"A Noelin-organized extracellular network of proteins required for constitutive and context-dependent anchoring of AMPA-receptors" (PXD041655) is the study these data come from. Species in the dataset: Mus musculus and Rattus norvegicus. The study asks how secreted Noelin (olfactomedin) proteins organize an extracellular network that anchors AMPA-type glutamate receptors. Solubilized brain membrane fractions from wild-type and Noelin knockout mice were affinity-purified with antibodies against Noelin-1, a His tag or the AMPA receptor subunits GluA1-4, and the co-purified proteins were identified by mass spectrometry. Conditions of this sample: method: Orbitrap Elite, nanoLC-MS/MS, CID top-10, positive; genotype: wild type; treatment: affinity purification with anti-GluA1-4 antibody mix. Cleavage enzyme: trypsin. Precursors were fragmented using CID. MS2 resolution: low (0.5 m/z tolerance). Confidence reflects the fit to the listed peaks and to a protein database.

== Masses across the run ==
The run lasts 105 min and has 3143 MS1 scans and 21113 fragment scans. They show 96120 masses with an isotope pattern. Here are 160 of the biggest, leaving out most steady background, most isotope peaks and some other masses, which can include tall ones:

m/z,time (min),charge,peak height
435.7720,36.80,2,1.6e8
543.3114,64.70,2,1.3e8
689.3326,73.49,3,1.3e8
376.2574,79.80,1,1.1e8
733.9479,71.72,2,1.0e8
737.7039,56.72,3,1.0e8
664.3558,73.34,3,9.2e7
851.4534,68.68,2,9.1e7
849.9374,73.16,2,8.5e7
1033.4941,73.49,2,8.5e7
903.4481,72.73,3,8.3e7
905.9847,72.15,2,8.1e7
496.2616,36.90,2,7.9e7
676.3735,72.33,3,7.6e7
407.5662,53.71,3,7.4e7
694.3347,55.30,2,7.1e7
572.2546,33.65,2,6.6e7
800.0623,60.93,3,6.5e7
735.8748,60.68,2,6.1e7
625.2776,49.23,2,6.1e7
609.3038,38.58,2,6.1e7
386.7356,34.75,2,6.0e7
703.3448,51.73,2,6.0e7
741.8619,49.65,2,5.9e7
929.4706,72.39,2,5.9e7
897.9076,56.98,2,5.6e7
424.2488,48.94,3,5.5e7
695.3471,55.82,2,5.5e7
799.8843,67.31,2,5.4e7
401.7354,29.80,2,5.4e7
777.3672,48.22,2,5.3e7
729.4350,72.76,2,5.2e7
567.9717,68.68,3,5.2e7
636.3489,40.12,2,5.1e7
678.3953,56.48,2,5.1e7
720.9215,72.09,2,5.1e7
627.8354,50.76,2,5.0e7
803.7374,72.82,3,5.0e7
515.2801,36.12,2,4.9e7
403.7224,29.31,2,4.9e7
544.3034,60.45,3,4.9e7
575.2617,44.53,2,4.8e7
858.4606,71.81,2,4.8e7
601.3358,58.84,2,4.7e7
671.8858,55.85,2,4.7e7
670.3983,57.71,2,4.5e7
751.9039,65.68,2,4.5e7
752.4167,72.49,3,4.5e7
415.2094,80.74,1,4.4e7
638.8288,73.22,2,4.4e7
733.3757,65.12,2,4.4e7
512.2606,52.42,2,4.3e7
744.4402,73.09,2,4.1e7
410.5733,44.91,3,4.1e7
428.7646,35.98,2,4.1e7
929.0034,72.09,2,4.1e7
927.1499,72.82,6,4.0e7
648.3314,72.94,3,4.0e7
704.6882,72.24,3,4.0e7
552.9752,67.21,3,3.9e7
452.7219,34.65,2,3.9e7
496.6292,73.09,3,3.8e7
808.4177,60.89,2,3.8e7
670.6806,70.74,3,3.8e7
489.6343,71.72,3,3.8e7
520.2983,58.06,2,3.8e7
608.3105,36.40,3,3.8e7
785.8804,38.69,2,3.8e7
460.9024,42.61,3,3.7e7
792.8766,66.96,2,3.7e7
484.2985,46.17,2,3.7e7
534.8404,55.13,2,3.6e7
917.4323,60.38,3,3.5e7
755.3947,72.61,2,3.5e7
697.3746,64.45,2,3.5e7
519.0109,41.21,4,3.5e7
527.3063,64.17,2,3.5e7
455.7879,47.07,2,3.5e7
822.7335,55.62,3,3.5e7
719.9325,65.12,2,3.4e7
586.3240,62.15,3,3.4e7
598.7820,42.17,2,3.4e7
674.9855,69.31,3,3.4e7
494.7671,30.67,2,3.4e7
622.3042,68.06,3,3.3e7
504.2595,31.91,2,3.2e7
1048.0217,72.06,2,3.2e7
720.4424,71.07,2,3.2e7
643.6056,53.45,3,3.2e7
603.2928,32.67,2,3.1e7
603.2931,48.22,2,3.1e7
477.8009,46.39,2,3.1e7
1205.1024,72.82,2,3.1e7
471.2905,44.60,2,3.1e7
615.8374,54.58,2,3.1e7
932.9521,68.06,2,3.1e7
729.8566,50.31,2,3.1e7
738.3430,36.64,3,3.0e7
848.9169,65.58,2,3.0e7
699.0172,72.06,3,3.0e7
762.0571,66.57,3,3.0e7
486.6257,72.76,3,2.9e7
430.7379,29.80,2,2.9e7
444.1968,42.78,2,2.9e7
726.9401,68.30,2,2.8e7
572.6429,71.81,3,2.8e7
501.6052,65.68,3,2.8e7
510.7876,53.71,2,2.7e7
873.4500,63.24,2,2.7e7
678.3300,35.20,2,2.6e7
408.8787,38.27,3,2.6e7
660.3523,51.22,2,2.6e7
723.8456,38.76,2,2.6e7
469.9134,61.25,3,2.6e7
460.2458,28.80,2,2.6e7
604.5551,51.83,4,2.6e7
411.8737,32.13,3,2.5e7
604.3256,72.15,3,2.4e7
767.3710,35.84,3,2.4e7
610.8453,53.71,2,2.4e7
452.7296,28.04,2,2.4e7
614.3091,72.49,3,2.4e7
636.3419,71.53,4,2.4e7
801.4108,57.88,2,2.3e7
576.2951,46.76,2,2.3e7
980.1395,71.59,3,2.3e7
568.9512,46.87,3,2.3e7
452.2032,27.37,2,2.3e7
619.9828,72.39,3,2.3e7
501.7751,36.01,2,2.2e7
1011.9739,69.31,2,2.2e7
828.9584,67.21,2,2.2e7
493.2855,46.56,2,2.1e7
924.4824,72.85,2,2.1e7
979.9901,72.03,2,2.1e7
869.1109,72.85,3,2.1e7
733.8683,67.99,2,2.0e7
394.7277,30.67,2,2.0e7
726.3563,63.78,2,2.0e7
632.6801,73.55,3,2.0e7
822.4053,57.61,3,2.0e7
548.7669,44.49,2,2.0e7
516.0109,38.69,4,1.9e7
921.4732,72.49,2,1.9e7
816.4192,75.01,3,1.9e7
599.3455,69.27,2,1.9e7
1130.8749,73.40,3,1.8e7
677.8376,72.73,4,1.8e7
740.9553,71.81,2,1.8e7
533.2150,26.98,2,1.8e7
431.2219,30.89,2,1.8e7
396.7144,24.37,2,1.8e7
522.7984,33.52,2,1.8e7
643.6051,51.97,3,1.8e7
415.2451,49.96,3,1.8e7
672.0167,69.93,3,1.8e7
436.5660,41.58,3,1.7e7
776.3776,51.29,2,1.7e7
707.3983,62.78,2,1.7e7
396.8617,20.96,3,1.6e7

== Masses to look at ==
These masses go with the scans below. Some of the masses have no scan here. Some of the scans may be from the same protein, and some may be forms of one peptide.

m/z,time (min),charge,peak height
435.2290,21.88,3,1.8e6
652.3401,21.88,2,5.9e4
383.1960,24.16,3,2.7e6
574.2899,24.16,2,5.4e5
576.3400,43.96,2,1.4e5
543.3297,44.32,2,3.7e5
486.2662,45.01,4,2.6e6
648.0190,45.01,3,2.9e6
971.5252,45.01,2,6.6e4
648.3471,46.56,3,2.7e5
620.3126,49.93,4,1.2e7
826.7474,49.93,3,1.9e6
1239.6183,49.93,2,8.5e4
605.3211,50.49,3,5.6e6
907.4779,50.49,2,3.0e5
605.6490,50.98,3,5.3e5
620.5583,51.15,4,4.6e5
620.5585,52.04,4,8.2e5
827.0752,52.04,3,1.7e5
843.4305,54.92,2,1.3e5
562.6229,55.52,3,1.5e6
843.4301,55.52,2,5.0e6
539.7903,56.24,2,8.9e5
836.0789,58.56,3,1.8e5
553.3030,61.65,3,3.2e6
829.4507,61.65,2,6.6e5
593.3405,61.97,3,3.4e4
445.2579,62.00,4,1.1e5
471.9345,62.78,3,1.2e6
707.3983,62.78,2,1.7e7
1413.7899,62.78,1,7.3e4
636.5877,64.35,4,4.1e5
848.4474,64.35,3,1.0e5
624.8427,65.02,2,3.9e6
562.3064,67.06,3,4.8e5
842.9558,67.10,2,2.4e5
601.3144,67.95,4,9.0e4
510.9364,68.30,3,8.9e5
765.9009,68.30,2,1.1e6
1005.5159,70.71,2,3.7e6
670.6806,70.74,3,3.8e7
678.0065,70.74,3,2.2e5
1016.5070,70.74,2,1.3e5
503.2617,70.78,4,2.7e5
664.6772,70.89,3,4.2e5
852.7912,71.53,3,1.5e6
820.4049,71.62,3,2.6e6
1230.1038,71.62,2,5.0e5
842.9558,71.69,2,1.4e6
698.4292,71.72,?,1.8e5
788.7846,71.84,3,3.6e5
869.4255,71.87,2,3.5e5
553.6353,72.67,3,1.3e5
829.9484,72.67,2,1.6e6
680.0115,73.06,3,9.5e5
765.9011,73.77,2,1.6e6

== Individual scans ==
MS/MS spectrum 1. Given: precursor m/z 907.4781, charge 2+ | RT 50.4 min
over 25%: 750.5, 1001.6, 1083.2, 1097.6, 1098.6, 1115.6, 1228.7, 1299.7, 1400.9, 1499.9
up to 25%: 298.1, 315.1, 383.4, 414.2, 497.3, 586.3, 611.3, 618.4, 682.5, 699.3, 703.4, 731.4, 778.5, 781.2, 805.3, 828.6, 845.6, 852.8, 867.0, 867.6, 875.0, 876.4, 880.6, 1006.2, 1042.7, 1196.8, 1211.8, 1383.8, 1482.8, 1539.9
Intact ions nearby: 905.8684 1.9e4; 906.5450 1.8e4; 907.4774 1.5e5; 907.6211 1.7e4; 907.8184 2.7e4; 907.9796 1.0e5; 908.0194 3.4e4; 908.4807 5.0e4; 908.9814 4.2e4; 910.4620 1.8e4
Peak annotations: 618.4 = y5 | 731.4 = y6 | 845.6 = y7 | 1001.6 = y9 | 1115.6 = y10 | 1228.7 = y11 | 1299.7 = y12 | 1400.9 = y13 | 1499.9 = y14 | 750.5 = y14^2 | 315.1 = b2 | 414.2 = b3 | 586.3 = b5 | 699.3 = b6 | 1196.8 = b11 | 1539.9 = b14 | 1098.6 = y10-17 | 1211.8 = y11-17 | 1383.8 = y13-17 | 1482.8 = y14-17 | 805.3 = y15-18^2 | 298.1 = b2-17 | 497.3 = b4-18 | 682.5 = b6-17
Interpretation: WQVTAINVGNINNDKK, probability 99%

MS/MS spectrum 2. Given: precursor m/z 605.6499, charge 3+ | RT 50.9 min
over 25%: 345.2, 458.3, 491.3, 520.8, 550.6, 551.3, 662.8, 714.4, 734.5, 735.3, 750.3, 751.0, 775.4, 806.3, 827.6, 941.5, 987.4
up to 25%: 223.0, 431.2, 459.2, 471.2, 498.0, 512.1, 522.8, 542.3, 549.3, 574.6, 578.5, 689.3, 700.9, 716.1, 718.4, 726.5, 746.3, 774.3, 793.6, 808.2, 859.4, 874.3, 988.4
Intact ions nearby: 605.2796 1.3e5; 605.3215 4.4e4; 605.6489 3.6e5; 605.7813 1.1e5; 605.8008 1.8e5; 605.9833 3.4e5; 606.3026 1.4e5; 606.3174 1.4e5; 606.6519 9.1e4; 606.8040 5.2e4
Peak annotations: 491.3 = y4 | 718.4 = y6 | 775.4 = y7 | 874.3 = y8 | 551.3 = y10^2 | 751.0 = y14^2 | 542.3 = b4 | 714.4 = b6 | 827.6 = b7 | 941.5 = b8 | 471.2 = b8^2 | 520.8 = b9^2 | 549.3 = b10^2 | 662.8 = b12^2
Interpretation: KWQVTAINVGNIN(+0.98)NDK, probability 55%; else KWQVTAINVGNINN(+0.98)DK, probability 45%
The fragments leave the site open.

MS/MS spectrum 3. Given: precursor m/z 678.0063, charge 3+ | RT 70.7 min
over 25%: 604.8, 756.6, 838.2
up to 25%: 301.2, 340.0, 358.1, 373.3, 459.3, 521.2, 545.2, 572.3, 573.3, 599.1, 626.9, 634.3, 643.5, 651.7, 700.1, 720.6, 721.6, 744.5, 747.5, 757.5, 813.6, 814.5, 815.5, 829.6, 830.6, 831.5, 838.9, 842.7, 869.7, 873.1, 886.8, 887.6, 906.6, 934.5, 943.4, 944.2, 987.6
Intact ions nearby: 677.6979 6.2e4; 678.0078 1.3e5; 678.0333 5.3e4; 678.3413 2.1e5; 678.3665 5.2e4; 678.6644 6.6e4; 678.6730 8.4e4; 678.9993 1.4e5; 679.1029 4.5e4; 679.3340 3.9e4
Peak annotations: 373.3 = y3 | 545.2 = y5 | 987.6 = y9 | 643.5 = y12^2 | 700.1 = y13^2 | 756.6 = y14^2 | 838.2 = y15^2 | 906.6 = y16^2 | 604.8 = y16^3 | 358.1 = b3 | 521.2 = b4 | 634.3 = b5 | 747.5 = b6 | 744.5 = b13^2 | 830.6 = b15^2 | 886.8 = b16^2 | 943.4 = b17^2 | 340.0 = b3-18 | 934.5 = b17-18^2
Interpretation: GYHYIIANLGFTDGDLLK + a sodium ion in place of a proton (+21.982 Da) (site open), probability 90%

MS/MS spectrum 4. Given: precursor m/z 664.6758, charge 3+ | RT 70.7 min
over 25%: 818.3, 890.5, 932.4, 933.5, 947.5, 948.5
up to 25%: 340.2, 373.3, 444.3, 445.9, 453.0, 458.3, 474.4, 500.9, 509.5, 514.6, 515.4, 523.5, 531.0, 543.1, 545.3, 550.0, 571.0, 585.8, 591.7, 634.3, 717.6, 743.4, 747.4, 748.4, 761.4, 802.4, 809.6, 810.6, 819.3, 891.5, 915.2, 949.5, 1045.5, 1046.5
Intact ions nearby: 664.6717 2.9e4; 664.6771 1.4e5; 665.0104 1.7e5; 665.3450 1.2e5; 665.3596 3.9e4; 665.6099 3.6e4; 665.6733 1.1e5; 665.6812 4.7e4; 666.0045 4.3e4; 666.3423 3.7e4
Peak annotations: 373.3 = y3 | 545.3 = y5 | 743.4 = y7 | 890.5 = y8 | 445.9 = y8^2 | 947.5 = y9 | 474.4 = y9^2 | 531.0 = y10^2 | 634.3 = b5 | 747.4 = b6 | 932.4 = b8 | 1045.5 = b9 | 523.5 = b9^2 | 810.6 = b15^2 | 340.2 = b3-18 | 818.3 = b7 or y15^2 | 748.4 = b6 M+1 | 891.5 = y8 M+1 | 933.5 = b8 M+1 | 948.5 = y9 M+1
Interpretation: GYHYIIANLGFTD(-18.01)GDLLK, probability 40%; else GYHYIIANLGFT(-18.01)DGDLLK, probability 35%; else GYHYIIANLGFTDGD(-18.01)LLK, probability 5%
The fragments leave the site open.

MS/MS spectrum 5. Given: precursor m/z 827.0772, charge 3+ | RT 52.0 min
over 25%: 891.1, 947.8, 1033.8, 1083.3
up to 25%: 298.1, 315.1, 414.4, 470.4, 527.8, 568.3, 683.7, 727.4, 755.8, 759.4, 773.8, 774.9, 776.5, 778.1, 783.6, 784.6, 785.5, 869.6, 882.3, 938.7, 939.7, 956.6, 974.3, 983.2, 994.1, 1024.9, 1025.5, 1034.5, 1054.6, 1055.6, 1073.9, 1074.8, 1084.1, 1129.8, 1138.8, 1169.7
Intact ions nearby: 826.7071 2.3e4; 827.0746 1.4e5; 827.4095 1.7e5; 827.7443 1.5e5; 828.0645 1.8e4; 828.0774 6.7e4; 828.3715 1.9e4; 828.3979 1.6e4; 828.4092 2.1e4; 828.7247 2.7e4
Peak annotations: 939.7 = y7 | 470.4 = y7^2 | 1054.6 = y8 | 527.8 = y8^2 | 755.8 = y12^2 | 784.6 = y13^2 | 891.1 = y15^2 | 947.8 = y16^2 | 983.2 = y17^2 | 1033.8 = y18^2 | 1083.3 = y19^2 | 315.1 = b2 | 414.4 = b3 | 956.6 = b17^2 | 938.7 = y16-18^2 | 298.1 = b2-17 | 759.4 = y20-18^3 or y20-17^3 | 1024.9 = y18-18^2 or y18-17^2 | 1055.6 = y8 M+1
Interpretation: WQVTAINVGN(+0.98)INNDKKDETYR, probability 45%; else WQVTAINVGNINN(+0.98)DKKDETYR, probability 45%; else WQVTAIN(+0.98)VGNINNDKKDETYR, probability 5%
The fragments leave the site open.

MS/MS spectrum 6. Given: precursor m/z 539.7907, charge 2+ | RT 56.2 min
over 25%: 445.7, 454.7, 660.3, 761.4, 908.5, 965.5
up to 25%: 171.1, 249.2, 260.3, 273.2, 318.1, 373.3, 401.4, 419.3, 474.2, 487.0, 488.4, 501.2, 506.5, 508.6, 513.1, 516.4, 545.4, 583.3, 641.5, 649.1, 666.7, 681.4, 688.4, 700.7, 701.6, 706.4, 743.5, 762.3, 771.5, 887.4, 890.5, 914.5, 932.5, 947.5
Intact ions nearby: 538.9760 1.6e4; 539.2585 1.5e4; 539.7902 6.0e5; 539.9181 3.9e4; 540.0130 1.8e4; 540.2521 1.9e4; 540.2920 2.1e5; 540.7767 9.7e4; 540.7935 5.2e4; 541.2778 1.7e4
Peak annotations: 260.3 = y2 | 373.3 = y3 | 488.4 = y4 | 545.4 = y5 | 273.2 = y5^2 | 660.3 = y6 | 761.4 = y7 | 908.5 = y8 | 454.7 = y8^2 | 965.5 = y9 | 171.1 = b2 | 318.1 = b3 | 419.3 = b4 | 706.4 = b7 | 932.5 = b9 | 743.5 = y7-18 | 890.5 = y8-18 | 445.7 = y8-18^2 | 947.5 = y9-18 | 474.2 = y9-18^2 | 401.4 = b4-18 | 516.4 = b5-18 | 688.4 = b7-18 | 914.5 = b9-18 | 762.3 = y7 M+1
Interpretation: LGFTDGDLLK, probability 99%

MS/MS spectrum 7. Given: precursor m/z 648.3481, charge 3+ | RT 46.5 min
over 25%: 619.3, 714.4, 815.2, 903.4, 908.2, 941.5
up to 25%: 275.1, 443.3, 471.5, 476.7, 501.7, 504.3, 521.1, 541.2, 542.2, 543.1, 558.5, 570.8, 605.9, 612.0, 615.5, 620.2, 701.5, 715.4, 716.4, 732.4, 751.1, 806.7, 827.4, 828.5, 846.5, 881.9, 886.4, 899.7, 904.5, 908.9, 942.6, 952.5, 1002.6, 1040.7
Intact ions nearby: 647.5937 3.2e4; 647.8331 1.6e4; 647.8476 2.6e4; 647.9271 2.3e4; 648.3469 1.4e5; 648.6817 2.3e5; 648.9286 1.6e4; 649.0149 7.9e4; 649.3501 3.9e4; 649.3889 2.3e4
Peak annotations: 275.1 = y2 | 504.3 = y4 | 619.3 = y5 | 732.4 = y6 | 846.5 = y7 | 903.4 = y8 | 1002.6 = y9 | 501.7 = y9^2 | 615.5 = y11^2 | 701.5 = y13^2 | 751.1 = y14^2 | 815.2 = y15^2 | 908.2 = y16^2 | 542.2 = b4 | 714.4 = b6 | 827.4 = b7 | 941.5 = b8 | 471.5 = b8^2 | 521.1 = b9^2 | 886.4 = y8-17 | 443.3 = b3 or y8-18^2 | 620.2 = y5 M+1 | 715.4 = b6 M+1 | 828.5 = b7 M+1 | 904.5 = y8 M+1 | 942.6 = b8 M+1
Interpretation: KWQVTAINVGNIN(+0.98)NDKK, probability 80%; else KWQVTAINVGNINN(+0.98)DKK, probability 15%
The fragments leave the site open.

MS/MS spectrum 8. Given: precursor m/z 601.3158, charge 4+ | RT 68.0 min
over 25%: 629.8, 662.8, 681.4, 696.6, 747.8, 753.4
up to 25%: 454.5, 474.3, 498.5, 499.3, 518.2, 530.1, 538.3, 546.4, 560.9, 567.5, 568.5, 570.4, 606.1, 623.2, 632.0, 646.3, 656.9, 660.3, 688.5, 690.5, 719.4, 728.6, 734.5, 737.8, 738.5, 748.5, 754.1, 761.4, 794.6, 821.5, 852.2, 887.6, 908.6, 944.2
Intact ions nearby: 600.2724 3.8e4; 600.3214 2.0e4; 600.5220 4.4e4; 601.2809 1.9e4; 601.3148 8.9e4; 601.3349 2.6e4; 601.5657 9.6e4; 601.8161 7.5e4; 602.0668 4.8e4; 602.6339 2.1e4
Peak annotations: 660.3 = y6 | 761.4 = y7 | 908.6 = y8 | 570.4 = b9^2 | 606.1 = b10^2 | 662.8 = b11^2 | 719.4 = b12^2 | 747.8 = b13^2 | 821.5 = b14^2
Interpretation: (+27.99)-HVKGYHYIIANLGFTDGDLLK, probability 30%; else HVK(+27.99)GYHYIIANLGFTDGDLLK, probability 5%
The fragments leave the site open.

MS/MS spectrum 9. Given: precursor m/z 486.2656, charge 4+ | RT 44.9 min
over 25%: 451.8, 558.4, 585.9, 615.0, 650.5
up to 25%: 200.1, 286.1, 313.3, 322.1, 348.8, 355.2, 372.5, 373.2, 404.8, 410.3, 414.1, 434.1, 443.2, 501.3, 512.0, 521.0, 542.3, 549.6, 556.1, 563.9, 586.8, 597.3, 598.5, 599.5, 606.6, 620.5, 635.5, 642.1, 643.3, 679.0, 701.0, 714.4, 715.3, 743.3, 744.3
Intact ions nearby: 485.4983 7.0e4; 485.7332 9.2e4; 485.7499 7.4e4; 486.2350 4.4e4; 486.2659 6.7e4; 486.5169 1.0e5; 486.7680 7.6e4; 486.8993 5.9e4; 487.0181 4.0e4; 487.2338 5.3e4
Relative to scan 1, the neutral mass is about 128.09 Da heavier. Moved by the same mass: that scan's b2 to 443.2 (b3 here), b3 to 542.3 (b4 here), b5 to 714.4 (b6 here).
Peak annotations: 451.8 = y8^2 | 501.3 = y9^2 | 558.4 = y10^2 | 615.0 = y11^2 | 410.3 = y11^3 | 650.5 = y12^2 | 701.0 = y13^2 | 443.2 = b3 | 542.3 = b4 | 643.3 = b5 | 322.1 = b5^2 | 714.4 = b6 | 521.0 = b9^2 | 373.2 = y3-17 | 348.8 = b6-18^2 | 715.3 = b6 M+1
Interpretation: KWQVTAINVGNINNDKK, probability 99%

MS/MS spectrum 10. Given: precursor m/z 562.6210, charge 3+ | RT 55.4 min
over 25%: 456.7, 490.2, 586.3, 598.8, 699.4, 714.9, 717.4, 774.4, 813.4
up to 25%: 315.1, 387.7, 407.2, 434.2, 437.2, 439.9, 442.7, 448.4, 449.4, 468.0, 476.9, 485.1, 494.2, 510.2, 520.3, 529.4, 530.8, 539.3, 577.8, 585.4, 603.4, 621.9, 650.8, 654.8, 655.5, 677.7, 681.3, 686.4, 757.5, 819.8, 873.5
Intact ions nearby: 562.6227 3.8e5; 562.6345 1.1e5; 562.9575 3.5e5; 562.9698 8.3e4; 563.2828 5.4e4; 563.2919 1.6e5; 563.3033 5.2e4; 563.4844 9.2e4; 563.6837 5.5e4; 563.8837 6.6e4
Against scan 1, the neutral mass is about 128.10 Da lighter. Shared peaks include scan 1's b2 and b6. Shifted by that mass, divided by the ion's charge: that scan's y5 to 490.2 (y4 here), y6 to 603.4 (y5 here), y7 to 717.4 (y6 here), y9 to 873.5 (y8 here), y14^2 to 686.4 (y13^2 here).
Peak annotations: 490.2 = y4 | 603.4 = y5 | 717.4 = y6 | 774.4 = y7 | 387.7 = y7^2 | 873.5 = y8 | 437.2 = y8^2 | 494.2 = y9^2 | 686.4 = y13^2 | 315.1 = b2 | 699.4 = b6 | 813.4 = b7 | 407.2 = b7^2 | 456.7 = b8^2 | 598.8 = b11^2 | 585.4 = y5-18 | 681.3 = b6-18 | 485.1 = b9^2 or y9-18^2 | 586.3 = b5 or y11^2
Interpretation: WQVTAINVGNINNDK, probability 99%

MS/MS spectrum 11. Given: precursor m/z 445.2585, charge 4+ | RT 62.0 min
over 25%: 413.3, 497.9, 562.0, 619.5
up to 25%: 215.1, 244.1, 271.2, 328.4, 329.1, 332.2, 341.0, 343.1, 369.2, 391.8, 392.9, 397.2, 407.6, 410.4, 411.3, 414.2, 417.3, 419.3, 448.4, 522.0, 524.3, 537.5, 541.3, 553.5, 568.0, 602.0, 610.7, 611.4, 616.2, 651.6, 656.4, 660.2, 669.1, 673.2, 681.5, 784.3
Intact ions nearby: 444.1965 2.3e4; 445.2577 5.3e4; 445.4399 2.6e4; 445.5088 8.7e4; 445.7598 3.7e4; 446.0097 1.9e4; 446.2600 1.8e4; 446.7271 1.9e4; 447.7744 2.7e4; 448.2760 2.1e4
Peak annotations: 681.5 = y6 | 391.8 = y7^2 | 448.4 = y8^2 | 497.9 = y9^2 | 562.0 = y10^2 | 619.5 = y11^2 | 413.3 = y11^3 | 669.1 = y12^2 | 329.1 = b3 | 541.3 = b5 | 656.4 = b6 | 784.3 = b7 | 524.3 = b5-17
Interpretation: VNDIVDQVITIGKHVK, probability 99%

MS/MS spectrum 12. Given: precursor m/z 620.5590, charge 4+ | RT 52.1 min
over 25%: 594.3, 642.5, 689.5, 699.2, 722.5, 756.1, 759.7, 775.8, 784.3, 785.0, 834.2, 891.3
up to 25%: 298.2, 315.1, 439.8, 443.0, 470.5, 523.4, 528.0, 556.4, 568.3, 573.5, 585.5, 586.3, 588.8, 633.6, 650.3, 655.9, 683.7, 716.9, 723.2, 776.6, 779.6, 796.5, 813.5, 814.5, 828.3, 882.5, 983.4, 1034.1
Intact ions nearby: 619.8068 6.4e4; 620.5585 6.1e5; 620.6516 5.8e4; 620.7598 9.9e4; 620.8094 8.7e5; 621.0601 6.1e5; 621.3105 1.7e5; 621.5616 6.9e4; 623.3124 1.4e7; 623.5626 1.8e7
Relative to scan 10, the neutral mass is about 793.37 Da heavier. Recurring here: that scan's b2 and b7. Shifted by that mass, divided by the ion's charge: scan 10's y7^2 to 784.3 (y13^2 here), y8^2 to 834.2 (y14^2 here), y9^2 to 891.3 (y15^2 here).
Peak annotations: 568.3 = y4 | 470.5 = y7^2 | 528.0 = y8^2 | 585.5 = y9^2 | 642.5 = y10^2 | 699.2 = y11^2 | 756.1 = y12^2 | 784.3 = y13^2 | 523.4 = y13^3 | 834.2 = y14^2 | 556.4 = y14^3 | 891.3 = y15^2 | 983.4 = y17^2 | 689.5 = y18^3 | 722.5 = y19^3 | 315.1 = b2 | 586.3 = b5 | 813.5 = b7 | 298.2 = b2-17 | 796.5 = b7-17 | 655.9 = b12^2 or y17^3 | 814.5 = b7 M+1
Interpretation: WQVTAINVGNINN(+0.98)DKKDETYR, probability 80%; else WQVTAINVGNIN(+0.98)NDKKDETYR, probability 10%
The fragments leave the site open.

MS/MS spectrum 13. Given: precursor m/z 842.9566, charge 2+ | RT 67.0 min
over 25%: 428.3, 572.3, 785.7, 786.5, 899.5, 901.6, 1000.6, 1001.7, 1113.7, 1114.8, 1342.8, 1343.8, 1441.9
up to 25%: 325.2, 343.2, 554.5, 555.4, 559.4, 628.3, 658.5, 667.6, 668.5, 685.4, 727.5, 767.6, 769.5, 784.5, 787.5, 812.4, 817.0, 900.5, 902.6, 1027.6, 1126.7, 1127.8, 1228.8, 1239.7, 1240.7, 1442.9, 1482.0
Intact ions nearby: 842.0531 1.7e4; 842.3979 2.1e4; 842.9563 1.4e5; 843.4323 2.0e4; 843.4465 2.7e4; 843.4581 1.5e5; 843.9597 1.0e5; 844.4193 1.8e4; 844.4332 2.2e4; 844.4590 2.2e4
Peak annotations: 559.4 = y5 | 658.5 = y6 | 786.5 = y7 | 901.6 = y8 | 1000.6 = y9 | 1113.7 = y10 | 1228.8 = y11 | 1342.8 = y12 | 1441.9 = y13 | 785.7 = y14^2 | 343.2 = b3 | 572.3 = b5 | 685.4 = b6 | 784.5 = b7 | 899.5 = b8 | 1027.6 = b9 | 1126.7 = b10 | 1239.7 = b11 | 428.3 = y4-18 | 769.5 = y7-17 | 325.2 = b3-18 | 555.4 = b5-17 | 668.5 = b6-17 | 787.5 = y7 M+1 | 900.5 = b8 M+1 | 902.6 = y8 M+1 | 1001.7 = y9 M+1 | 1114.8 = y10 M+1 | 1127.8 = b10 M+1 | 1240.7 = b11 M+1 | 1343.8 = y12 M+1 | 1442.9 = y13 M+1
Interpretation: DKVNDIVDQVIT(+27.99)IGK, probability 85%

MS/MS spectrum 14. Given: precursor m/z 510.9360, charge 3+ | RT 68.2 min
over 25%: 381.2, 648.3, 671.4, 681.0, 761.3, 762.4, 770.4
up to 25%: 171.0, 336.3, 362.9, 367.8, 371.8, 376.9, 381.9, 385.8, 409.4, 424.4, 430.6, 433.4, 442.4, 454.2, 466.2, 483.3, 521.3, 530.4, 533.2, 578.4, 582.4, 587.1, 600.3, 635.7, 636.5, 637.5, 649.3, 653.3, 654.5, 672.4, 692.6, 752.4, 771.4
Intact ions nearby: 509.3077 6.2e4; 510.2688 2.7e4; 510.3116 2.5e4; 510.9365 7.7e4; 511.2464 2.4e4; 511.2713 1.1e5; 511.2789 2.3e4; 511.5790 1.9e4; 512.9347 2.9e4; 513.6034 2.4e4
Peak annotations: 533.2 = y5 | 648.3 = y6 | 761.3 = y7 | 381.2 = y7^2 | 430.6 = y8^2 | 466.2 = y9^2 | 530.4 = y10^2 | 587.1 = y11^2 | 681.0 = y13^2 | 171.0 = b2 | 600.3 = b6 | 671.4 = b7 | 336.3 = b7^2 | 770.4 = b8 | 385.8 = b8^2 | 442.4 = b9^2 | 521.3 = y10-18^2 | 454.2 = b5-18 | 653.3 = b7-18 | 752.4 = b8-18 | 376.9 = b8-18^2 | 433.4 = b9-18^2 | 649.3 = y6 M+1 | 654.5 = b7-18 M+1 | 672.4 = b7 M+1 | 762.4 = y7 M+1 | 771.4 = b8 M+1
Interpretation: GLSTLQAVLDS(+27.99)AAEK, probability 85%

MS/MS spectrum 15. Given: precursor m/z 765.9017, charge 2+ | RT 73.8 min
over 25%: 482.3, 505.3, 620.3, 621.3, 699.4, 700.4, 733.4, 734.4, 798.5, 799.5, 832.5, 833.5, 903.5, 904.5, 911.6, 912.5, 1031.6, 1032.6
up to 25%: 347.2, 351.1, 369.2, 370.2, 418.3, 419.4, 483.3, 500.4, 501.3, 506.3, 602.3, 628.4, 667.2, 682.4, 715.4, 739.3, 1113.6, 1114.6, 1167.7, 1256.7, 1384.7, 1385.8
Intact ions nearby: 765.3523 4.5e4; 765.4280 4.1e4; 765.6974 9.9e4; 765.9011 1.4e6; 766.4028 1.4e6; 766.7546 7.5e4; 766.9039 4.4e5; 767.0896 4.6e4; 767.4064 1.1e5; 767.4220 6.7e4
Peak annotations: 347.2 = y3 | 418.3 = y4 | 505.3 = y5 | 620.3 = y6 | 733.4 = y7 | 832.5 = y8 | 903.5 = y9 | 1031.6 = y10 | 667.2 = y13^2 | 500.4 = b5 | 628.4 = b6 | 699.4 = b7 | 798.5 = b8 | 911.6 = b9 | 1113.6 = b11 | 1384.7 = b14 | 602.3 = y6-18 | 715.4 = y7-18 | 369.2 = b4-18 | 482.3 = b5-18 | 682.4 = b7-17 | 1167.7 = b12-17 | 483.3 = b5-18 M+1 | 621.3 = y6 M+1 | 799.5 = b8 M+1 | 833.5 = y8 M+1
Interpretation: (+27.99)-GLSTLQAVLDSAAEK, probability 60%; else GLS(+27.99)TLQAVLDSAAEK, probability 15%; else GLST(+27.99)LQAVLDSAAEK, probability 10%
The fragments leave the site open.

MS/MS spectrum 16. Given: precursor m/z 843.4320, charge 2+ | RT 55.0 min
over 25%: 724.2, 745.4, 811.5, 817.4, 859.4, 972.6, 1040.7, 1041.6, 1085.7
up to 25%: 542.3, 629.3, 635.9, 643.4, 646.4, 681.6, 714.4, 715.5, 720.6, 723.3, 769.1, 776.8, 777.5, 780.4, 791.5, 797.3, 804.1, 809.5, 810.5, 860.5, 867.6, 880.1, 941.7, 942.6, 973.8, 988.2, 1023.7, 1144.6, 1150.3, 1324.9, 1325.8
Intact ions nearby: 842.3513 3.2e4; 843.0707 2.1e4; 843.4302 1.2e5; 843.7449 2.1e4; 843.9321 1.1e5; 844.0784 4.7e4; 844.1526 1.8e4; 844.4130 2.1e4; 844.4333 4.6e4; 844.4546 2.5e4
Relative to scan 9, the neutral mass is about 256.18 Da lighter. Shared peaks include that scan's b4, b5 and b6.
Peak annotations: 646.4 = y6 | 745.4 = y7 | 859.4 = y8 | 972.6 = y9 | 1144.6 = y11 | 542.3 = b4 | 643.4 = b5 | 714.4 = b6 | 941.7 = b8 | 1040.7 = b9 | 1324.9 = b12 | 629.3 = y6-17 | 809.5 = b7-18 | 1023.7 = b9-17 | 860.5 = y8 M+1 | 942.6 = b8 M+1 | 1041.6 = b9 M+1 | 1325.8 = b12 M+1
Interpretation: KWQVTAINVGNINND, probability 99%

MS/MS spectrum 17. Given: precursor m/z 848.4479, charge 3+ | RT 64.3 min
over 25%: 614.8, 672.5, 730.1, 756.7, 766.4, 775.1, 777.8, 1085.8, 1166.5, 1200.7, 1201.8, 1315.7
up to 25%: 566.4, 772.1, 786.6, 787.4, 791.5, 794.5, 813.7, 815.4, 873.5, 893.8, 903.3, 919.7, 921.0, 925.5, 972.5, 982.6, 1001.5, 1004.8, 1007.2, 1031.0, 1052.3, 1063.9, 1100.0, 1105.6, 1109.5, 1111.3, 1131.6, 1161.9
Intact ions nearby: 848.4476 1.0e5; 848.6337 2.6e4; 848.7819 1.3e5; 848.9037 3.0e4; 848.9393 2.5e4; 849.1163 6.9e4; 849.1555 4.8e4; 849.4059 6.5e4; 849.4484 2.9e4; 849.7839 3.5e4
Peak annotations: 873.5 = y8 | 972.5 = y9 | 1085.8 = y10 | 1200.7 = y11 | 1315.7 = y12 | 772.1 = y14^2 | 1052.3 = y18^2 | 1109.5 = y19^2 | 1166.5 = y20^2 | 1001.5 = b8 | 614.8 = b10^2 | 672.5 = b11^2 | 730.1 = b12^2 | 786.6 = b13^2 | 893.8 = b15^2 | 1007.2 = b17^2 | 1063.9 = b18^2 | 1201.8 = y11 M+1
Interpretation: VILDC(+57.02)ERDKVN(+0.98)DIVDQVITIGK, probability 98%

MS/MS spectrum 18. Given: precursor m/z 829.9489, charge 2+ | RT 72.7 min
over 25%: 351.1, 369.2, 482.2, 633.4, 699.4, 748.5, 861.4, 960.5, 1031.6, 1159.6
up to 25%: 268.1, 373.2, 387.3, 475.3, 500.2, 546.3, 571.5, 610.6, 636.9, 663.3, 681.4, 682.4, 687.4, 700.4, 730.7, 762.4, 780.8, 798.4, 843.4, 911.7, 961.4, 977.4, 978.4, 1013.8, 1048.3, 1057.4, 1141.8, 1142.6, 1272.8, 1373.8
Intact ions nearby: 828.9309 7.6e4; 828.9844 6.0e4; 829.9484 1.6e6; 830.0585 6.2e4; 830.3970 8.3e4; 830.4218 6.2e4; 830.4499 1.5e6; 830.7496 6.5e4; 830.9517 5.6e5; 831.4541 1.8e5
Peak annotations: 475.3 = y4 | 546.3 = y5 | 633.4 = y6 | 748.5 = y7 | 861.4 = y8 | 960.5 = y9 | 1031.6 = y10 | 1159.6 = y11 | 1272.8 = y12 | 636.9 = y12^2 | 1373.8 = y13 | 687.4 = y13^2 | 500.2 = b5 | 699.4 = b7 | 798.4 = b8 | 911.7 = b9 | 843.4 = y8-18 | 1142.6 = y11-17 | 571.5 = y11-18^2 | 268.1 = b3-18 | 369.2 = b4-18 | 482.2 = b5-18 | 681.4 = b7-18 | 387.3 = b4 or y3-17 | 700.4 = b7 M+1 | 961.4 = y9 M+1
Interpretation: (+27.99)-GLSTLQAVLDSAAEKK, probability 85%

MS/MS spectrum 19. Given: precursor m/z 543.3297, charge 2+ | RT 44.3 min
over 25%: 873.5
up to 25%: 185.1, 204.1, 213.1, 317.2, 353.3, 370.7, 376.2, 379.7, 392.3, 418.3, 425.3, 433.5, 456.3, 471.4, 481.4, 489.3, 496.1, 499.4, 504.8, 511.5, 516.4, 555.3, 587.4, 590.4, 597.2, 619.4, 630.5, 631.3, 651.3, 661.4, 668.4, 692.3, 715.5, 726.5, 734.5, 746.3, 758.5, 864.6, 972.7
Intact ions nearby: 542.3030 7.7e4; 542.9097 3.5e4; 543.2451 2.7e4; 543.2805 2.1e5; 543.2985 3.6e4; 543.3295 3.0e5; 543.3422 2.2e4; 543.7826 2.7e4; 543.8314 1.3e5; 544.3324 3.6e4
Peak annotations: 204.1 = y2 | 317.2 = y3 | 418.3 = y4 | 630.5 = y6 | 758.5 = y7 | 379.7 = y7^2 | 873.5 = y8 | 972.7 = y9 | 213.1 = b2 | 456.3 = b4 | 555.3 = b5 | 668.4 = b6 | 370.7 = y7-18^2 | 651.3 = b6-17 | 864.6 = b8-18 | 185.1 = a2 | 631.3 = y6 M+1
Interpretation: IVDQVITIGK, probability 99%

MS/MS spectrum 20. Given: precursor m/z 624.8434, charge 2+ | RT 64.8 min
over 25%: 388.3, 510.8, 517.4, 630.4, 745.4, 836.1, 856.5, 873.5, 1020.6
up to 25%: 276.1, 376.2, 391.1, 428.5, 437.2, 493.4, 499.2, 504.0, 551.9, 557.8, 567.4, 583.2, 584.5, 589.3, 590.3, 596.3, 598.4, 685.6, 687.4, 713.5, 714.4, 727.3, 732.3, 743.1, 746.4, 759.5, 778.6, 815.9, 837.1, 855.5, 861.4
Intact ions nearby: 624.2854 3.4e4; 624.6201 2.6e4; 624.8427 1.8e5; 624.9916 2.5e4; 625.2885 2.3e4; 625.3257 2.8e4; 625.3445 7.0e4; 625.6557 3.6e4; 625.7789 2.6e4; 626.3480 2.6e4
Peak annotations: 388.3 = y3 | 517.4 = y4 | 630.4 = y5 | 745.4 = y6 | 873.5 = y7 | 437.2 = y7^2 | 1020.6 = y8 | 510.8 = y8^2 | 567.4 = y9^2 | 376.2 = b3 | 732.3 = b6 | 861.4 = b7 | 855.5 = y7-18 | 856.5 = y7-17 | 714.4 = b6-18 | 746.4 = y6 M+1
Interpretation: (+27.99)-SLFQDLELKK, probability 70%; else S(+27.99)LFQDLELKK, probability 15%
The fragments leave the site open.

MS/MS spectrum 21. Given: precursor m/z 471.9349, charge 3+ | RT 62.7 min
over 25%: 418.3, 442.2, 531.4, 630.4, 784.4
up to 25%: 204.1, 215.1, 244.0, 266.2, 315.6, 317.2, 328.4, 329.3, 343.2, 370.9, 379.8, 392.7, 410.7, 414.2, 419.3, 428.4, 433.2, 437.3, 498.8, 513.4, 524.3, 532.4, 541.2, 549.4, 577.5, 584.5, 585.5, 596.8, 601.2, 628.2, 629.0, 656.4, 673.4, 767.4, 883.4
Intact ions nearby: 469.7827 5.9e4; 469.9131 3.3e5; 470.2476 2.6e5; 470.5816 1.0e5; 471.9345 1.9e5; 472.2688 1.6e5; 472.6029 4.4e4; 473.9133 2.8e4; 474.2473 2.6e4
Relative to scan 19, this peptide measures about 328.14 Da heavier. Shared peaks include that scan's y2, y3, y4, y6 and y7^2. Shifted by that mass: that scan's b2 to 541.2 (b5 here), b4 to 784.4 (b7 here), b5 to 883.4 (b8 here).
Peak annotations: 204.1 = y2 | 317.2 = y3 | 418.3 = y4 | 531.4 = y5 | 266.2 = y5^2 | 630.4 = y6 | 315.6 = y6^2 | 379.8 = y7^2 | 437.3 = y8^2 | 541.2 = b5 | 656.4 = b6 | 784.4 = b7 | 392.7 = b7^2 | 883.4 = b8 | 498.8 = b9^2 | 549.4 = b10^2 | 428.4 = y8-18^2 | 524.3 = b5-17 | 433.2 = b8-18^2 | 596.8 = b11-18^2 | 414.2 = a4 | 442.2 = b4 or b8^2 | 419.3 = y4 M+1 | 532.4 = y5 M+1
Interpretation: VNDIVDQVITIGK, probability 99%

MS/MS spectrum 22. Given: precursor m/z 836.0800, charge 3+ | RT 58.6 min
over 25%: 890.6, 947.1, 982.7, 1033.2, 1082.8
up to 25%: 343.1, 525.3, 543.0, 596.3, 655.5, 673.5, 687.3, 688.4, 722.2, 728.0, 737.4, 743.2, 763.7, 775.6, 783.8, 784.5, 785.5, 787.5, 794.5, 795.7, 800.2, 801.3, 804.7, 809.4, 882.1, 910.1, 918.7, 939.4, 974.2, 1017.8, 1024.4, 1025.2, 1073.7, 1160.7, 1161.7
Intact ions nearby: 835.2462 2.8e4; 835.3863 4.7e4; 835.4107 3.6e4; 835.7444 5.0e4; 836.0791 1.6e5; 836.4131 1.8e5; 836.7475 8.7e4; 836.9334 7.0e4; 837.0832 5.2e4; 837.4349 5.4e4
Peak annotations: 939.4 = y7 | 783.8 = y13^2 | 890.6 = y15^2 | 947.1 = y16^2 | 982.7 = y17^2 | 655.5 = y17^3 | 1033.2 = y18^2 | 1082.8 = y19^2 | 722.2 = y19^3 | 343.1 = b2 | 794.5 = y6-17 | 1073.7 = y19-18^2 | 525.3 = b4-18 | 596.3 = b5-18 | 1024.4 = y18-18^2 or y18-17^2
Interpretation: (+27.99)-WQVTAINVGNINNDKKDETYR, probability 35%

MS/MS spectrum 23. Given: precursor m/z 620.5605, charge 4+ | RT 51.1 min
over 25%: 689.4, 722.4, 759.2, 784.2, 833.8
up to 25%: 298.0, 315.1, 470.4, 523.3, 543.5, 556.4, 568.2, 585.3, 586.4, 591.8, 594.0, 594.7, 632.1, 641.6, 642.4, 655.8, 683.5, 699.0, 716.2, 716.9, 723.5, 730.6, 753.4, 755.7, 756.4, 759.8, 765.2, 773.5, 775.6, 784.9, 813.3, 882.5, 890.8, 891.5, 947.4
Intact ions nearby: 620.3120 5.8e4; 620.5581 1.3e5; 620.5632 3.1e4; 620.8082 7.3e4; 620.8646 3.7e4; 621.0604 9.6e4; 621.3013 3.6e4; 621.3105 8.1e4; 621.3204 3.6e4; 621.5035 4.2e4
Against scan 10, this peptide measures about 793.37 Da heavier. The peaks in common include scan 10's b2 and b7. Moved by the same mass, divided by the ion's charge: that scan's y7^2 to 784.2 (y13^2 here), y8^2 to 833.8 (y14^2 here).
Peak annotations: 470.4 = y7^2 | 585.3 = y9^2 | 642.4 = y10^2 | 699.0 = y11^2 | 755.7 = y12^2 | 784.2 = y13^2 | 523.3 = y13^3 | 833.8 = y14^2 | 556.4 = y14^3 | 689.4 = y18^3 | 722.4 = y19^3 | 315.1 = b2 | 586.4 = b5 | 813.3 = b7 | 298.0 = b2-17
Interpretation: WQVTAINVGNINN(+0.98)DKKDETYR, probability 80%; else WQVTAINVGNIN(+0.98)NDKKDETYR, probability 10%
The fragments leave the site open.

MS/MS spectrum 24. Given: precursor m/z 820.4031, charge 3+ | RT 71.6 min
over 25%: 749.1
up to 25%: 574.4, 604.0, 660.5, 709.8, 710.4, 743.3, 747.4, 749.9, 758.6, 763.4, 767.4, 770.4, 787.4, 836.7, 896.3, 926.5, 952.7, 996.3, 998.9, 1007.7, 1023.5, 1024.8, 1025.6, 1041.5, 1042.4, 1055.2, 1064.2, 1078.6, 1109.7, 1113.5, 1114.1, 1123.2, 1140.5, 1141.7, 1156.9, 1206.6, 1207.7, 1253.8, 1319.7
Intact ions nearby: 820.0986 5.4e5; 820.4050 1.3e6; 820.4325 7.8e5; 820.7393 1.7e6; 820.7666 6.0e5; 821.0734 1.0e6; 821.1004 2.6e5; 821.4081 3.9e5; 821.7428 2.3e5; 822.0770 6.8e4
Peak annotations: 763.4 = y7 | 926.5 = y8 | 1041.5 = y9 | 1140.5 = y10 | 1109.7 = y21^2 | 574.4 = b6 | 787.4 = b8 | 1078.6 = b11 | 1206.6 = b12 | 1319.7 = b13 | 660.5 = b13^2 | 1064.2 = b20^2 | 1113.5 = b21^2 | 770.4 = b8-17 | 1055.2 = b20-18^2 | 1042.4 = y9 M+1 | 1141.7 = y10 M+1 | 1207.7 = b12 M+1
Interpretation: IQFGGANVSGFQIVDYDDSLVSK, probability 90%

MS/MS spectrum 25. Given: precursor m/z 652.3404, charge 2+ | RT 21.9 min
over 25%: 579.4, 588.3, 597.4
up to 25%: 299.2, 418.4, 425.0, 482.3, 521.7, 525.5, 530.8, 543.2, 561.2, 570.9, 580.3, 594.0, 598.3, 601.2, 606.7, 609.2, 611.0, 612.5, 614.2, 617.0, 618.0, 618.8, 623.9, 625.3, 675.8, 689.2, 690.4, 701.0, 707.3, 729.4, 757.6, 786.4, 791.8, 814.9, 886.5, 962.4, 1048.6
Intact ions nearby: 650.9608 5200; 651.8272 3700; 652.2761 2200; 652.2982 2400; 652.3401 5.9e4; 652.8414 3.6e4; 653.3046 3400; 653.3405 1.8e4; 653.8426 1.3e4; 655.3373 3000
Peak annotations: 418.4 = y3 | 707.3 = y5 | 1048.6 = y8 | 482.3 = b4 | 597.4 = b5 | 886.5 = b7 | 689.2 = y5-18 | 690.4 = y5-17 | 729.4 = a6 | 579.4 = b5-18 or b9^2 | 598.3 = b5 M+1
Interpretation: RVILDC(+57.02)ERDK, probability 99%

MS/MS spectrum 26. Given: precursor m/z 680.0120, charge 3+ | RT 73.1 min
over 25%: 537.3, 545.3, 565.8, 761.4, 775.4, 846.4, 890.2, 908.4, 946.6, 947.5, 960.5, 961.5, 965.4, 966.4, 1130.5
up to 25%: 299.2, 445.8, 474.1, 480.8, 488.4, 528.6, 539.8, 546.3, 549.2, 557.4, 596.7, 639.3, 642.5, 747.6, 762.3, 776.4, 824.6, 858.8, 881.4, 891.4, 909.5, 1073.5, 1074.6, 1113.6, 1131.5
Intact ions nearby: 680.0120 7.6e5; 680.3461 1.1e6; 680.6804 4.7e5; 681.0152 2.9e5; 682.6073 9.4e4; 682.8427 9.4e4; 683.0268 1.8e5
Against scan 3, this peptide measures about 6.02 Da heavier. Shared peaks include that scan's y5. Moved by the same mass, divided by the ion's charge: scan 3's b13^2 to 747.6, b16^2 to 890.2, b17^2 to 946.6.
Peak annotations: 488.4 = y4 | 545.3 = y5 | 761.4 = y7 | 908.4 = y8 | 965.4 = y9 | 539.8 = y10^2 | 596.7 = y11^2 | 549.2 = b4 | 775.4 = b6 | 846.4 = b7 | 960.5 = b8 | 480.8 = b8^2 | 1073.5 = b9 | 537.3 = b9^2 | 1130.5 = b10 | 565.8 = b10^2 | 639.3 = b11^2 | 747.6 = b13^2 | 890.2 = b16^2 | 946.6 = b17^2 | 474.1 = y9-18^2 | 528.6 = b9-18^2 or b9-17^2 | 881.4 = b16-17^2 or b16-18^2 | 546.3 = y5 M+1 | 762.3 = y7 M+1 | 776.4 = b6 M+1 | 909.5 = y8 M+1 | 961.5 = b8 M+1 | 966.4 = y9 M+1 | 1074.6 = b9 M+1 | 1131.5 = b10 M+1
Interpretation: (+27.99)-GYHYIIANLGFTDGDLLK, probability 65%

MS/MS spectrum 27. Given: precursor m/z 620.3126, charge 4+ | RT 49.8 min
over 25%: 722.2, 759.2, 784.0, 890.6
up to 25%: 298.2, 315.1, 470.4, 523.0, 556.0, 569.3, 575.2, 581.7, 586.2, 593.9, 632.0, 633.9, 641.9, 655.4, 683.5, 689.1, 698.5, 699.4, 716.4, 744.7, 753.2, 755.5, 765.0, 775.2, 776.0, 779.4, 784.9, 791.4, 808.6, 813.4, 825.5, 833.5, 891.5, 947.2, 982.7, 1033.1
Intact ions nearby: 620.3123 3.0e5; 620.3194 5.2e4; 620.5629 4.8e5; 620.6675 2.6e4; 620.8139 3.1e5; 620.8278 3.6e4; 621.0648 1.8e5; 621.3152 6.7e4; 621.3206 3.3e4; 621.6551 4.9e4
Against scan 10, the neutral mass is about 792.38 Da heavier. Recurring here: scan 10's b2 and b7. Moved by the same mass, divided by the ion's charge: that scan's y7^2 to 784.0 (y13^2 here), y8^2 to 833.5 (y14^2 here), y9^2 to 890.6 (y15^2 here).
Peak annotations: 470.4 = y7^2 | 641.9 = y10^2 | 698.5 = y11^2 | 755.5 = y12^2 | 784.0 = y13^2 | 523.0 = y13^3 | 833.5 = y14^2 | 890.6 = y15^2 | 982.7 = y17^2 | 1033.1 = y18^2 | 722.2 = y19^3 | 315.1 = b2 | 586.2 = b5 | 813.4 = b7 | 298.2 = b2-17 | 569.3 = b5-17 | 689.1 = y18^3 or y11-18^2
Interpretation: WQVTAINVGNINNDKKDETYR, probability 99%

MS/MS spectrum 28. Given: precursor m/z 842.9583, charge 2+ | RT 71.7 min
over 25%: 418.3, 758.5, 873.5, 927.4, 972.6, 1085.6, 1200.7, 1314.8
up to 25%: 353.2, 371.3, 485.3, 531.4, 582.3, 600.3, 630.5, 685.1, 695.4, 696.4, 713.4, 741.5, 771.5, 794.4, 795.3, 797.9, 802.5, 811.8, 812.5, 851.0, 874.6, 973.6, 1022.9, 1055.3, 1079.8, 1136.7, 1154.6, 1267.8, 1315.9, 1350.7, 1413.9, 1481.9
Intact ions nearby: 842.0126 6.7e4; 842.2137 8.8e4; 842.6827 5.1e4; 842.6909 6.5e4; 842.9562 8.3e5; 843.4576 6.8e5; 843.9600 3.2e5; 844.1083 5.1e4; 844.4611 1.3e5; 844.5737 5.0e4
Peak annotations: 418.3 = y4 | 531.4 = y5 | 630.5 = y6 | 758.5 = y7 | 873.5 = y8 | 972.6 = y9 | 1085.6 = y10 | 1200.7 = y11 | 1314.8 = y12 | 1413.9 = y13 | 771.5 = y14^2 | 371.3 = b3 | 485.3 = b4 | 600.3 = b5 | 713.4 = b6 | 812.5 = b7 | 927.4 = b8 | 1154.6 = b10 | 1267.8 = b11 | 685.1 = b12^2 | 1481.9 = b13 | 353.2 = b3-18 | 582.3 = b5-18 | 695.4 = b6-18 | 696.4 = b6-17 | 794.4 = b7-18 | 1350.7 = b12-18 | 741.5 = y7-17 or b13^2 | 795.3 = b7-18 M+1 | 874.6 = y8 M+1 | 973.6 = y9 M+1 | 1315.9 = y12 M+1
Interpretation: (+27.99)-DKVNDIVDQVITIGK, probability 45%; else DK(+27.99)VNDIVDQVITIGK, probability 40%
The fragments leave the site open.

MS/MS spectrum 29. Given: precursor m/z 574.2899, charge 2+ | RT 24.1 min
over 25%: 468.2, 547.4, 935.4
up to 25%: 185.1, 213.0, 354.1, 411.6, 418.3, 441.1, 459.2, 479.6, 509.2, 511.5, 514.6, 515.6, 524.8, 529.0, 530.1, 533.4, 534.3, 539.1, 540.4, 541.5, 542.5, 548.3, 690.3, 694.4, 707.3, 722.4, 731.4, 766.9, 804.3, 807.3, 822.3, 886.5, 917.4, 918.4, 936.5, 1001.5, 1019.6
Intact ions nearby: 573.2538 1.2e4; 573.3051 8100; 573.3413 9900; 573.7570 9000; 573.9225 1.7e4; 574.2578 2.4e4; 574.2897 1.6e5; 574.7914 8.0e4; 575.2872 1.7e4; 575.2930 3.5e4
Against scan 25, the neutral mass is about 156.10 Da lighter. Shared peaks include scan 25's y3 and y5. Shifted by that mass: scan 25's b5 to 441.1 (b4 here).
Peak annotations: 418.3 = y3 | 547.4 = y4 | 707.3 = y5 | 354.1 = y5^2 | 822.3 = y6 | 411.6 = y6^2 | 935.4 = y7 | 468.2 = y7^2 | 524.8 = y8^2 | 213.0 = b2 | 441.1 = b4 | 886.5 = b7 | 1001.5 = b8 | 804.3 = y6-18 | 917.4 = y7-18 | 459.2 = y7-18^2 | 185.1 = a2 | 548.3 = y4 M+1 | 936.5 = y7 M+1
Interpretation: VILDC(+57.02)ERDK, probability 99%

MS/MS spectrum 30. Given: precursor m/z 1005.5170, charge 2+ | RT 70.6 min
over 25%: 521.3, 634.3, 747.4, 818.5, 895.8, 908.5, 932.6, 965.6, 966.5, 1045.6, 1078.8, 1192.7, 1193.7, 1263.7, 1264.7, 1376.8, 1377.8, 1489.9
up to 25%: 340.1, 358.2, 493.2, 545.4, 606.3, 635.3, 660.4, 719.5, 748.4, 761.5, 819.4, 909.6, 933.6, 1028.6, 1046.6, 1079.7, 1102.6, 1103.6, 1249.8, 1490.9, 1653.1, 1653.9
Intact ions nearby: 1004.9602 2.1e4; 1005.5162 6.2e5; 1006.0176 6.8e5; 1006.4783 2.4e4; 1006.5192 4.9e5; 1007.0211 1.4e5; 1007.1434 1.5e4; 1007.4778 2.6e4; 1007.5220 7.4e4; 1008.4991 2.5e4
Relative to scan 3, this peptide measures about 21.98 Da lighter. Shared peaks include that scan's b3, b4, b5, b6 and y5. Moved by the same mass, divided by the ion's charge: scan 3's y9 to 965.6, y16^2 to 895.8.
Peak annotations: 545.4 = y5 | 660.4 = y6 | 761.5 = y7 | 908.5 = y8 | 965.6 = y9 | 1078.8 = y10 | 1192.7 = y11 | 1263.7 = y12 | 1376.8 = y13 | 1489.9 = y14 | 1653.1 = y15 | 895.8 = y16^2 | 358.2 = b3 | 521.3 = b4 | 634.3 = b5 | 747.4 = b6 | 818.5 = b7 | 932.6 = b8 | 1045.6 = b9 | 1102.6 = b10 | 1249.8 = b11 | 340.1 = b3-18 | 1028.6 = b9-17 | 493.2 = a4 | 606.3 = a5 | 719.5 = a6 | 635.3 = b5 M+1 | 748.4 = b6 M+1 | 819.4 = b7 M+1 | 909.6 = y8 M+1 | 933.6 = b8 M+1 | 966.5 = y9 M+1 | 1046.6 = b9 M+1 | 1079.7 = y10 M+1 | 1103.6 = b10 M+1 | 1193.7 = y11 M+1 | 1264.7 = y12 M+1 | 1377.8 = y13 M+1 | 1490.9 = y14 M+1 | 1653.9 = y15 M+1
Interpretation: GYHYIIANLGFTDGDLLK, probability 99%

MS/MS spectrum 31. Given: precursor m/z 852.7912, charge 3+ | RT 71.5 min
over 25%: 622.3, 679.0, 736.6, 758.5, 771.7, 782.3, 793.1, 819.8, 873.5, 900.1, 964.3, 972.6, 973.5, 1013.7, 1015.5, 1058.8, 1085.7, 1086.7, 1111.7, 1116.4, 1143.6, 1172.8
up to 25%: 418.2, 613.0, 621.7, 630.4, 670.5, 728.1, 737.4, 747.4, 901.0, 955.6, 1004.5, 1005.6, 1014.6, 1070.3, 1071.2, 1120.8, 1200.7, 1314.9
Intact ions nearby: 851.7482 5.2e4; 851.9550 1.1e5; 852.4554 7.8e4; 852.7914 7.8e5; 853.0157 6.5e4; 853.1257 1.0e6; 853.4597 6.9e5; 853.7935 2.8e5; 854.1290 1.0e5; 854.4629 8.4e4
Relative to scan 17, the neutral mass is about 13.03 Da heavier. Recurring here: that scan's y8, y9, y10, y11 and y14^2. Moved by the same mass, divided by the ion's charge: scan 17's b11^2 to 679.0, b12^2 to 736.6, b13^2 to 793.1, b15^2 to 900.1, b17^2 to 1013.7.
Peak annotations: 418.2 = y4 | 630.4 = y6 | 758.5 = y7 | 873.5 = y8 | 972.6 = y9 | 1085.7 = y10 | 1200.7 = y11 | 1314.9 = y12 | 771.7 = y14^2 | 1058.8 = y18^2 | 1116.4 = y19^2 | 1172.8 = y20^2 | 782.3 = y20^3 | 1015.5 = b8 | 1143.6 = b9 | 679.0 = b11^2 | 736.6 = b12^2 | 793.1 = b13^2 | 900.1 = b15^2 | 964.3 = b16^2 | 1013.7 = b17^2 | 1070.3 = b18^2 | 1120.8 = b19^2 | 747.4 = b19^3 | 1004.5 = b17-18^2 | 1111.7 = b19-18^2 | 973.5 = y9 M+1 | 1086.7 = y10 M+1
Interpretation: VILDC(+71.04)ERDKVNDIVDQVITIGK, probability 60%

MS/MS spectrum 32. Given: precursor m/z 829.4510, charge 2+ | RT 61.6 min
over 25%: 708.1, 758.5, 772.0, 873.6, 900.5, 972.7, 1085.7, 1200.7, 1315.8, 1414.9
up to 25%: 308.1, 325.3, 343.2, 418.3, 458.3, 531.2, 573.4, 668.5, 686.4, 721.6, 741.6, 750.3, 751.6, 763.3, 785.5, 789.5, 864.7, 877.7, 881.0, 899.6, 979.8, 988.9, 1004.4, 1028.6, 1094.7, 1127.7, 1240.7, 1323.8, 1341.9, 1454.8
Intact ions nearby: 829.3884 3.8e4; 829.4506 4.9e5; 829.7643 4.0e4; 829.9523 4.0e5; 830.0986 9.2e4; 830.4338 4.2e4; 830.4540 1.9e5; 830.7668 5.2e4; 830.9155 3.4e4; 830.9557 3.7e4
Relative to scan 17, this peptide measures about 885.43 Da lighter. Recurring here: scan 17's y8, y9, y10, y11, y12 and y14^2.
Peak annotations: 418.3 = y4 | 758.5 = y7 | 873.6 = y8 | 972.7 = y9 | 1085.7 = y10 | 1200.7 = y11 | 1315.8 = y12 | 1414.9 = y13 | 708.1 = y13^2 | 772.0 = y14^2 | 343.2 = b3 | 458.3 = b4 | 573.4 = b5 | 686.4 = b6 | 785.5 = b7 | 900.5 = b8 | 1028.6 = b9 | 1127.7 = b10 | 1240.7 = b11 | 1341.9 = b12 | 1454.8 = b13 | 741.6 = y7-17 | 325.3 = b3-18 | 668.5 = b6-18 | 1323.8 = b12-18
Interpretation: DKVN(+0.98)DIVDQVITIGK, probability 99%

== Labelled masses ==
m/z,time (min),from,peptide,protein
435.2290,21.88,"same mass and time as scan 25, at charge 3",RVILDC(+57.02)ERDK,Gria2
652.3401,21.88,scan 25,RVILDC(+57.02)ERDK,Gria2
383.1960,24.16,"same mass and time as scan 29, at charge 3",VILDC(+57.02)ERDK,Gria2
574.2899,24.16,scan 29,VILDC(+57.02)ERDK,Gria2
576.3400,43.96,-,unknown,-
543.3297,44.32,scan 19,IVDQVITIGK,Gria2
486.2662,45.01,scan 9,KWQVTAINVGNINNDKK,Gria2
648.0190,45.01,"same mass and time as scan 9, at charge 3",KWQVTAINVGNINNDKK,Gria2
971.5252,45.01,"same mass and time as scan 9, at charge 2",KWQVTAINVGNINNDKK,Gria2
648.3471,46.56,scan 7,KWQVTAINVGNIN(+0.98)NDKK (site uncertain),Gria2
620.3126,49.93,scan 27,WQVTAINVGNINNDKKDETYR,Gria2
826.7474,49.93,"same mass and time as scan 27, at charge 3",WQVTAINVGNINNDKKDETYR,Gria2
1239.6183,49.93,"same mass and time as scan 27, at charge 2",WQVTAINVGNINNDKKDETYR,Gria2
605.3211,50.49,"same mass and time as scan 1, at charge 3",WQVTAINVGNINNDKK,Gria2
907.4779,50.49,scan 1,WQVTAINVGNINNDKK,Gria2
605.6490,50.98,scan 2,KWQVTAINVGNIN(+0.98)NDK (site uncertain),Gria2
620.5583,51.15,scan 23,WQVTAINVGNINN(+0.98)DKKDETYR (site uncertain),Gria2
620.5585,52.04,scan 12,WQVTAINVGNINN(+0.98)DKKDETYR (site uncertain),Gria2
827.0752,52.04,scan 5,WQVTAINVGN(+0.98)INNDKKDETYR (site uncertain),Gria2
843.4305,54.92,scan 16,KWQVTAINVGNINND,Gria2
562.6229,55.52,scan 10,WQVTAINVGNINNDK,Gria2
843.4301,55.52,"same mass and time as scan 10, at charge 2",WQVTAINVGNINNDK,Gria2
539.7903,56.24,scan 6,LGFTDGDLLK,Gria2
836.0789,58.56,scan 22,(+27.99)-WQVTAINVGNINNDKKDETYR (only a guess),"Gria2, if the peptide is right"
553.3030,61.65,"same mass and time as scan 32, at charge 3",DKVN(+0.98)DIVDQVITIGK,Gria2
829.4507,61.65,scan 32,DKVN(+0.98)DIVDQVITIGK,Gria2
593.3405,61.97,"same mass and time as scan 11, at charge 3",VNDIVDQVITIGKHVK,Gria2
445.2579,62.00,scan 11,VNDIVDQVITIGKHVK,Gria2
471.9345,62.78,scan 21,VNDIVDQVITIGK,Gria2
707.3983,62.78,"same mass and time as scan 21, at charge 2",VNDIVDQVITIGK,Gria2
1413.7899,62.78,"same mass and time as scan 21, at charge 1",VNDIVDQVITIGK,Gria2
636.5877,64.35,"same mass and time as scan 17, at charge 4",VILDC(+57.02)ERDKVN(+0.98)DIVDQVITIGK,Gria2
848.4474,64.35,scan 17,VILDC(+57.02)ERDKVN(+0.98)DIVDQVITIGK,Gria2
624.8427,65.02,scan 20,(+27.99)-SLFQDLELKK (site uncertain),Gria2
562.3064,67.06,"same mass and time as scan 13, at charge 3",DKVNDIVDQVIT(+27.99)IGK,Gria2
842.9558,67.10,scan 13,DKVNDIVDQVIT(+27.99)IGK,Gria2
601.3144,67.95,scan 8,(+27.99)-HVKGYHYIIANLGFTDGDLLK (only a guess),"Gria2, if the peptide is right"
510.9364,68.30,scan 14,GLSTLQAVLDS(+27.99)AAEK,Gria2
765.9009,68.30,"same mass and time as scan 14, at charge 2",GLSTLQAVLDS(+27.99)AAEK,Gria2
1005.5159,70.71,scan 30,GYHYIIANLGFTDGDLLK,Gria2
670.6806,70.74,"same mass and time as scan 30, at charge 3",GYHYIIANLGFTDGDLLK,Gria2
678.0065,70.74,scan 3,GYHYIIANLGFTDGDLLK with a sodium ion in place of a proton (+21.982 Da) (unlocalised),Gria2
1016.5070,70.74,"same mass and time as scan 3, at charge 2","GYHYIIANLGFTDGDLLK, carrying a sodium ion in place of a proton (+21.982 Da) at an undetermined site",Gria2
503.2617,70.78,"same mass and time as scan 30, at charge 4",GYHYIIANLGFTDGDLLK,Gria2
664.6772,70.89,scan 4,GYHYIIANLGFTD(-18.01)GDLLK (site uncertain),Gria2
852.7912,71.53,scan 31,VILDC(+71.04)ERDKVNDIVDQVITIGK (uncertain),"Gria2, if the peptide is right"
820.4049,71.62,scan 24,IQFGGANVSGFQIVDYDDSLVSK,Gria2
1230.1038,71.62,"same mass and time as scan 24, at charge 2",IQFGGANVSGFQIVDYDDSLVSK,Gria2
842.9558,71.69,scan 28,(+27.99)-DKVNDIVDQVITIGK (site uncertain),Gria2
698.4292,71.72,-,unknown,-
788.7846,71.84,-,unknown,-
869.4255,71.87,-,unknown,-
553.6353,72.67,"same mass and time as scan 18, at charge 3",(+27.99)-GLSTLQAVLDSAAEKK,Gria2
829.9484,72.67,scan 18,(+27.99)-GLSTLQAVLDSAAEKK,Gria2
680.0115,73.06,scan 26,(+27.99)-GYHYIIANLGFTDGDLLK (uncertain),"Gria2, if the peptide is right"
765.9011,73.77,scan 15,(+27.99)-GLSTLQAVLDSAAEK (site uncertain),Gria2

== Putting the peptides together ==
- Scans 1, 2, 3, 4, 5, 6, 7, 9, 10, 11, 12, 13, 14, 15, 16, 17, 18, 19, 20, 21, 23, 24, 25, 27, 28, 29, 30 and 32: 19 peptides of Glutamate receptor 2 (Gria2, P23819). These scans cover residues 157-203 and 206-272 of its 883 residues. Scans 8, 22, 26 and 31 may belong here too.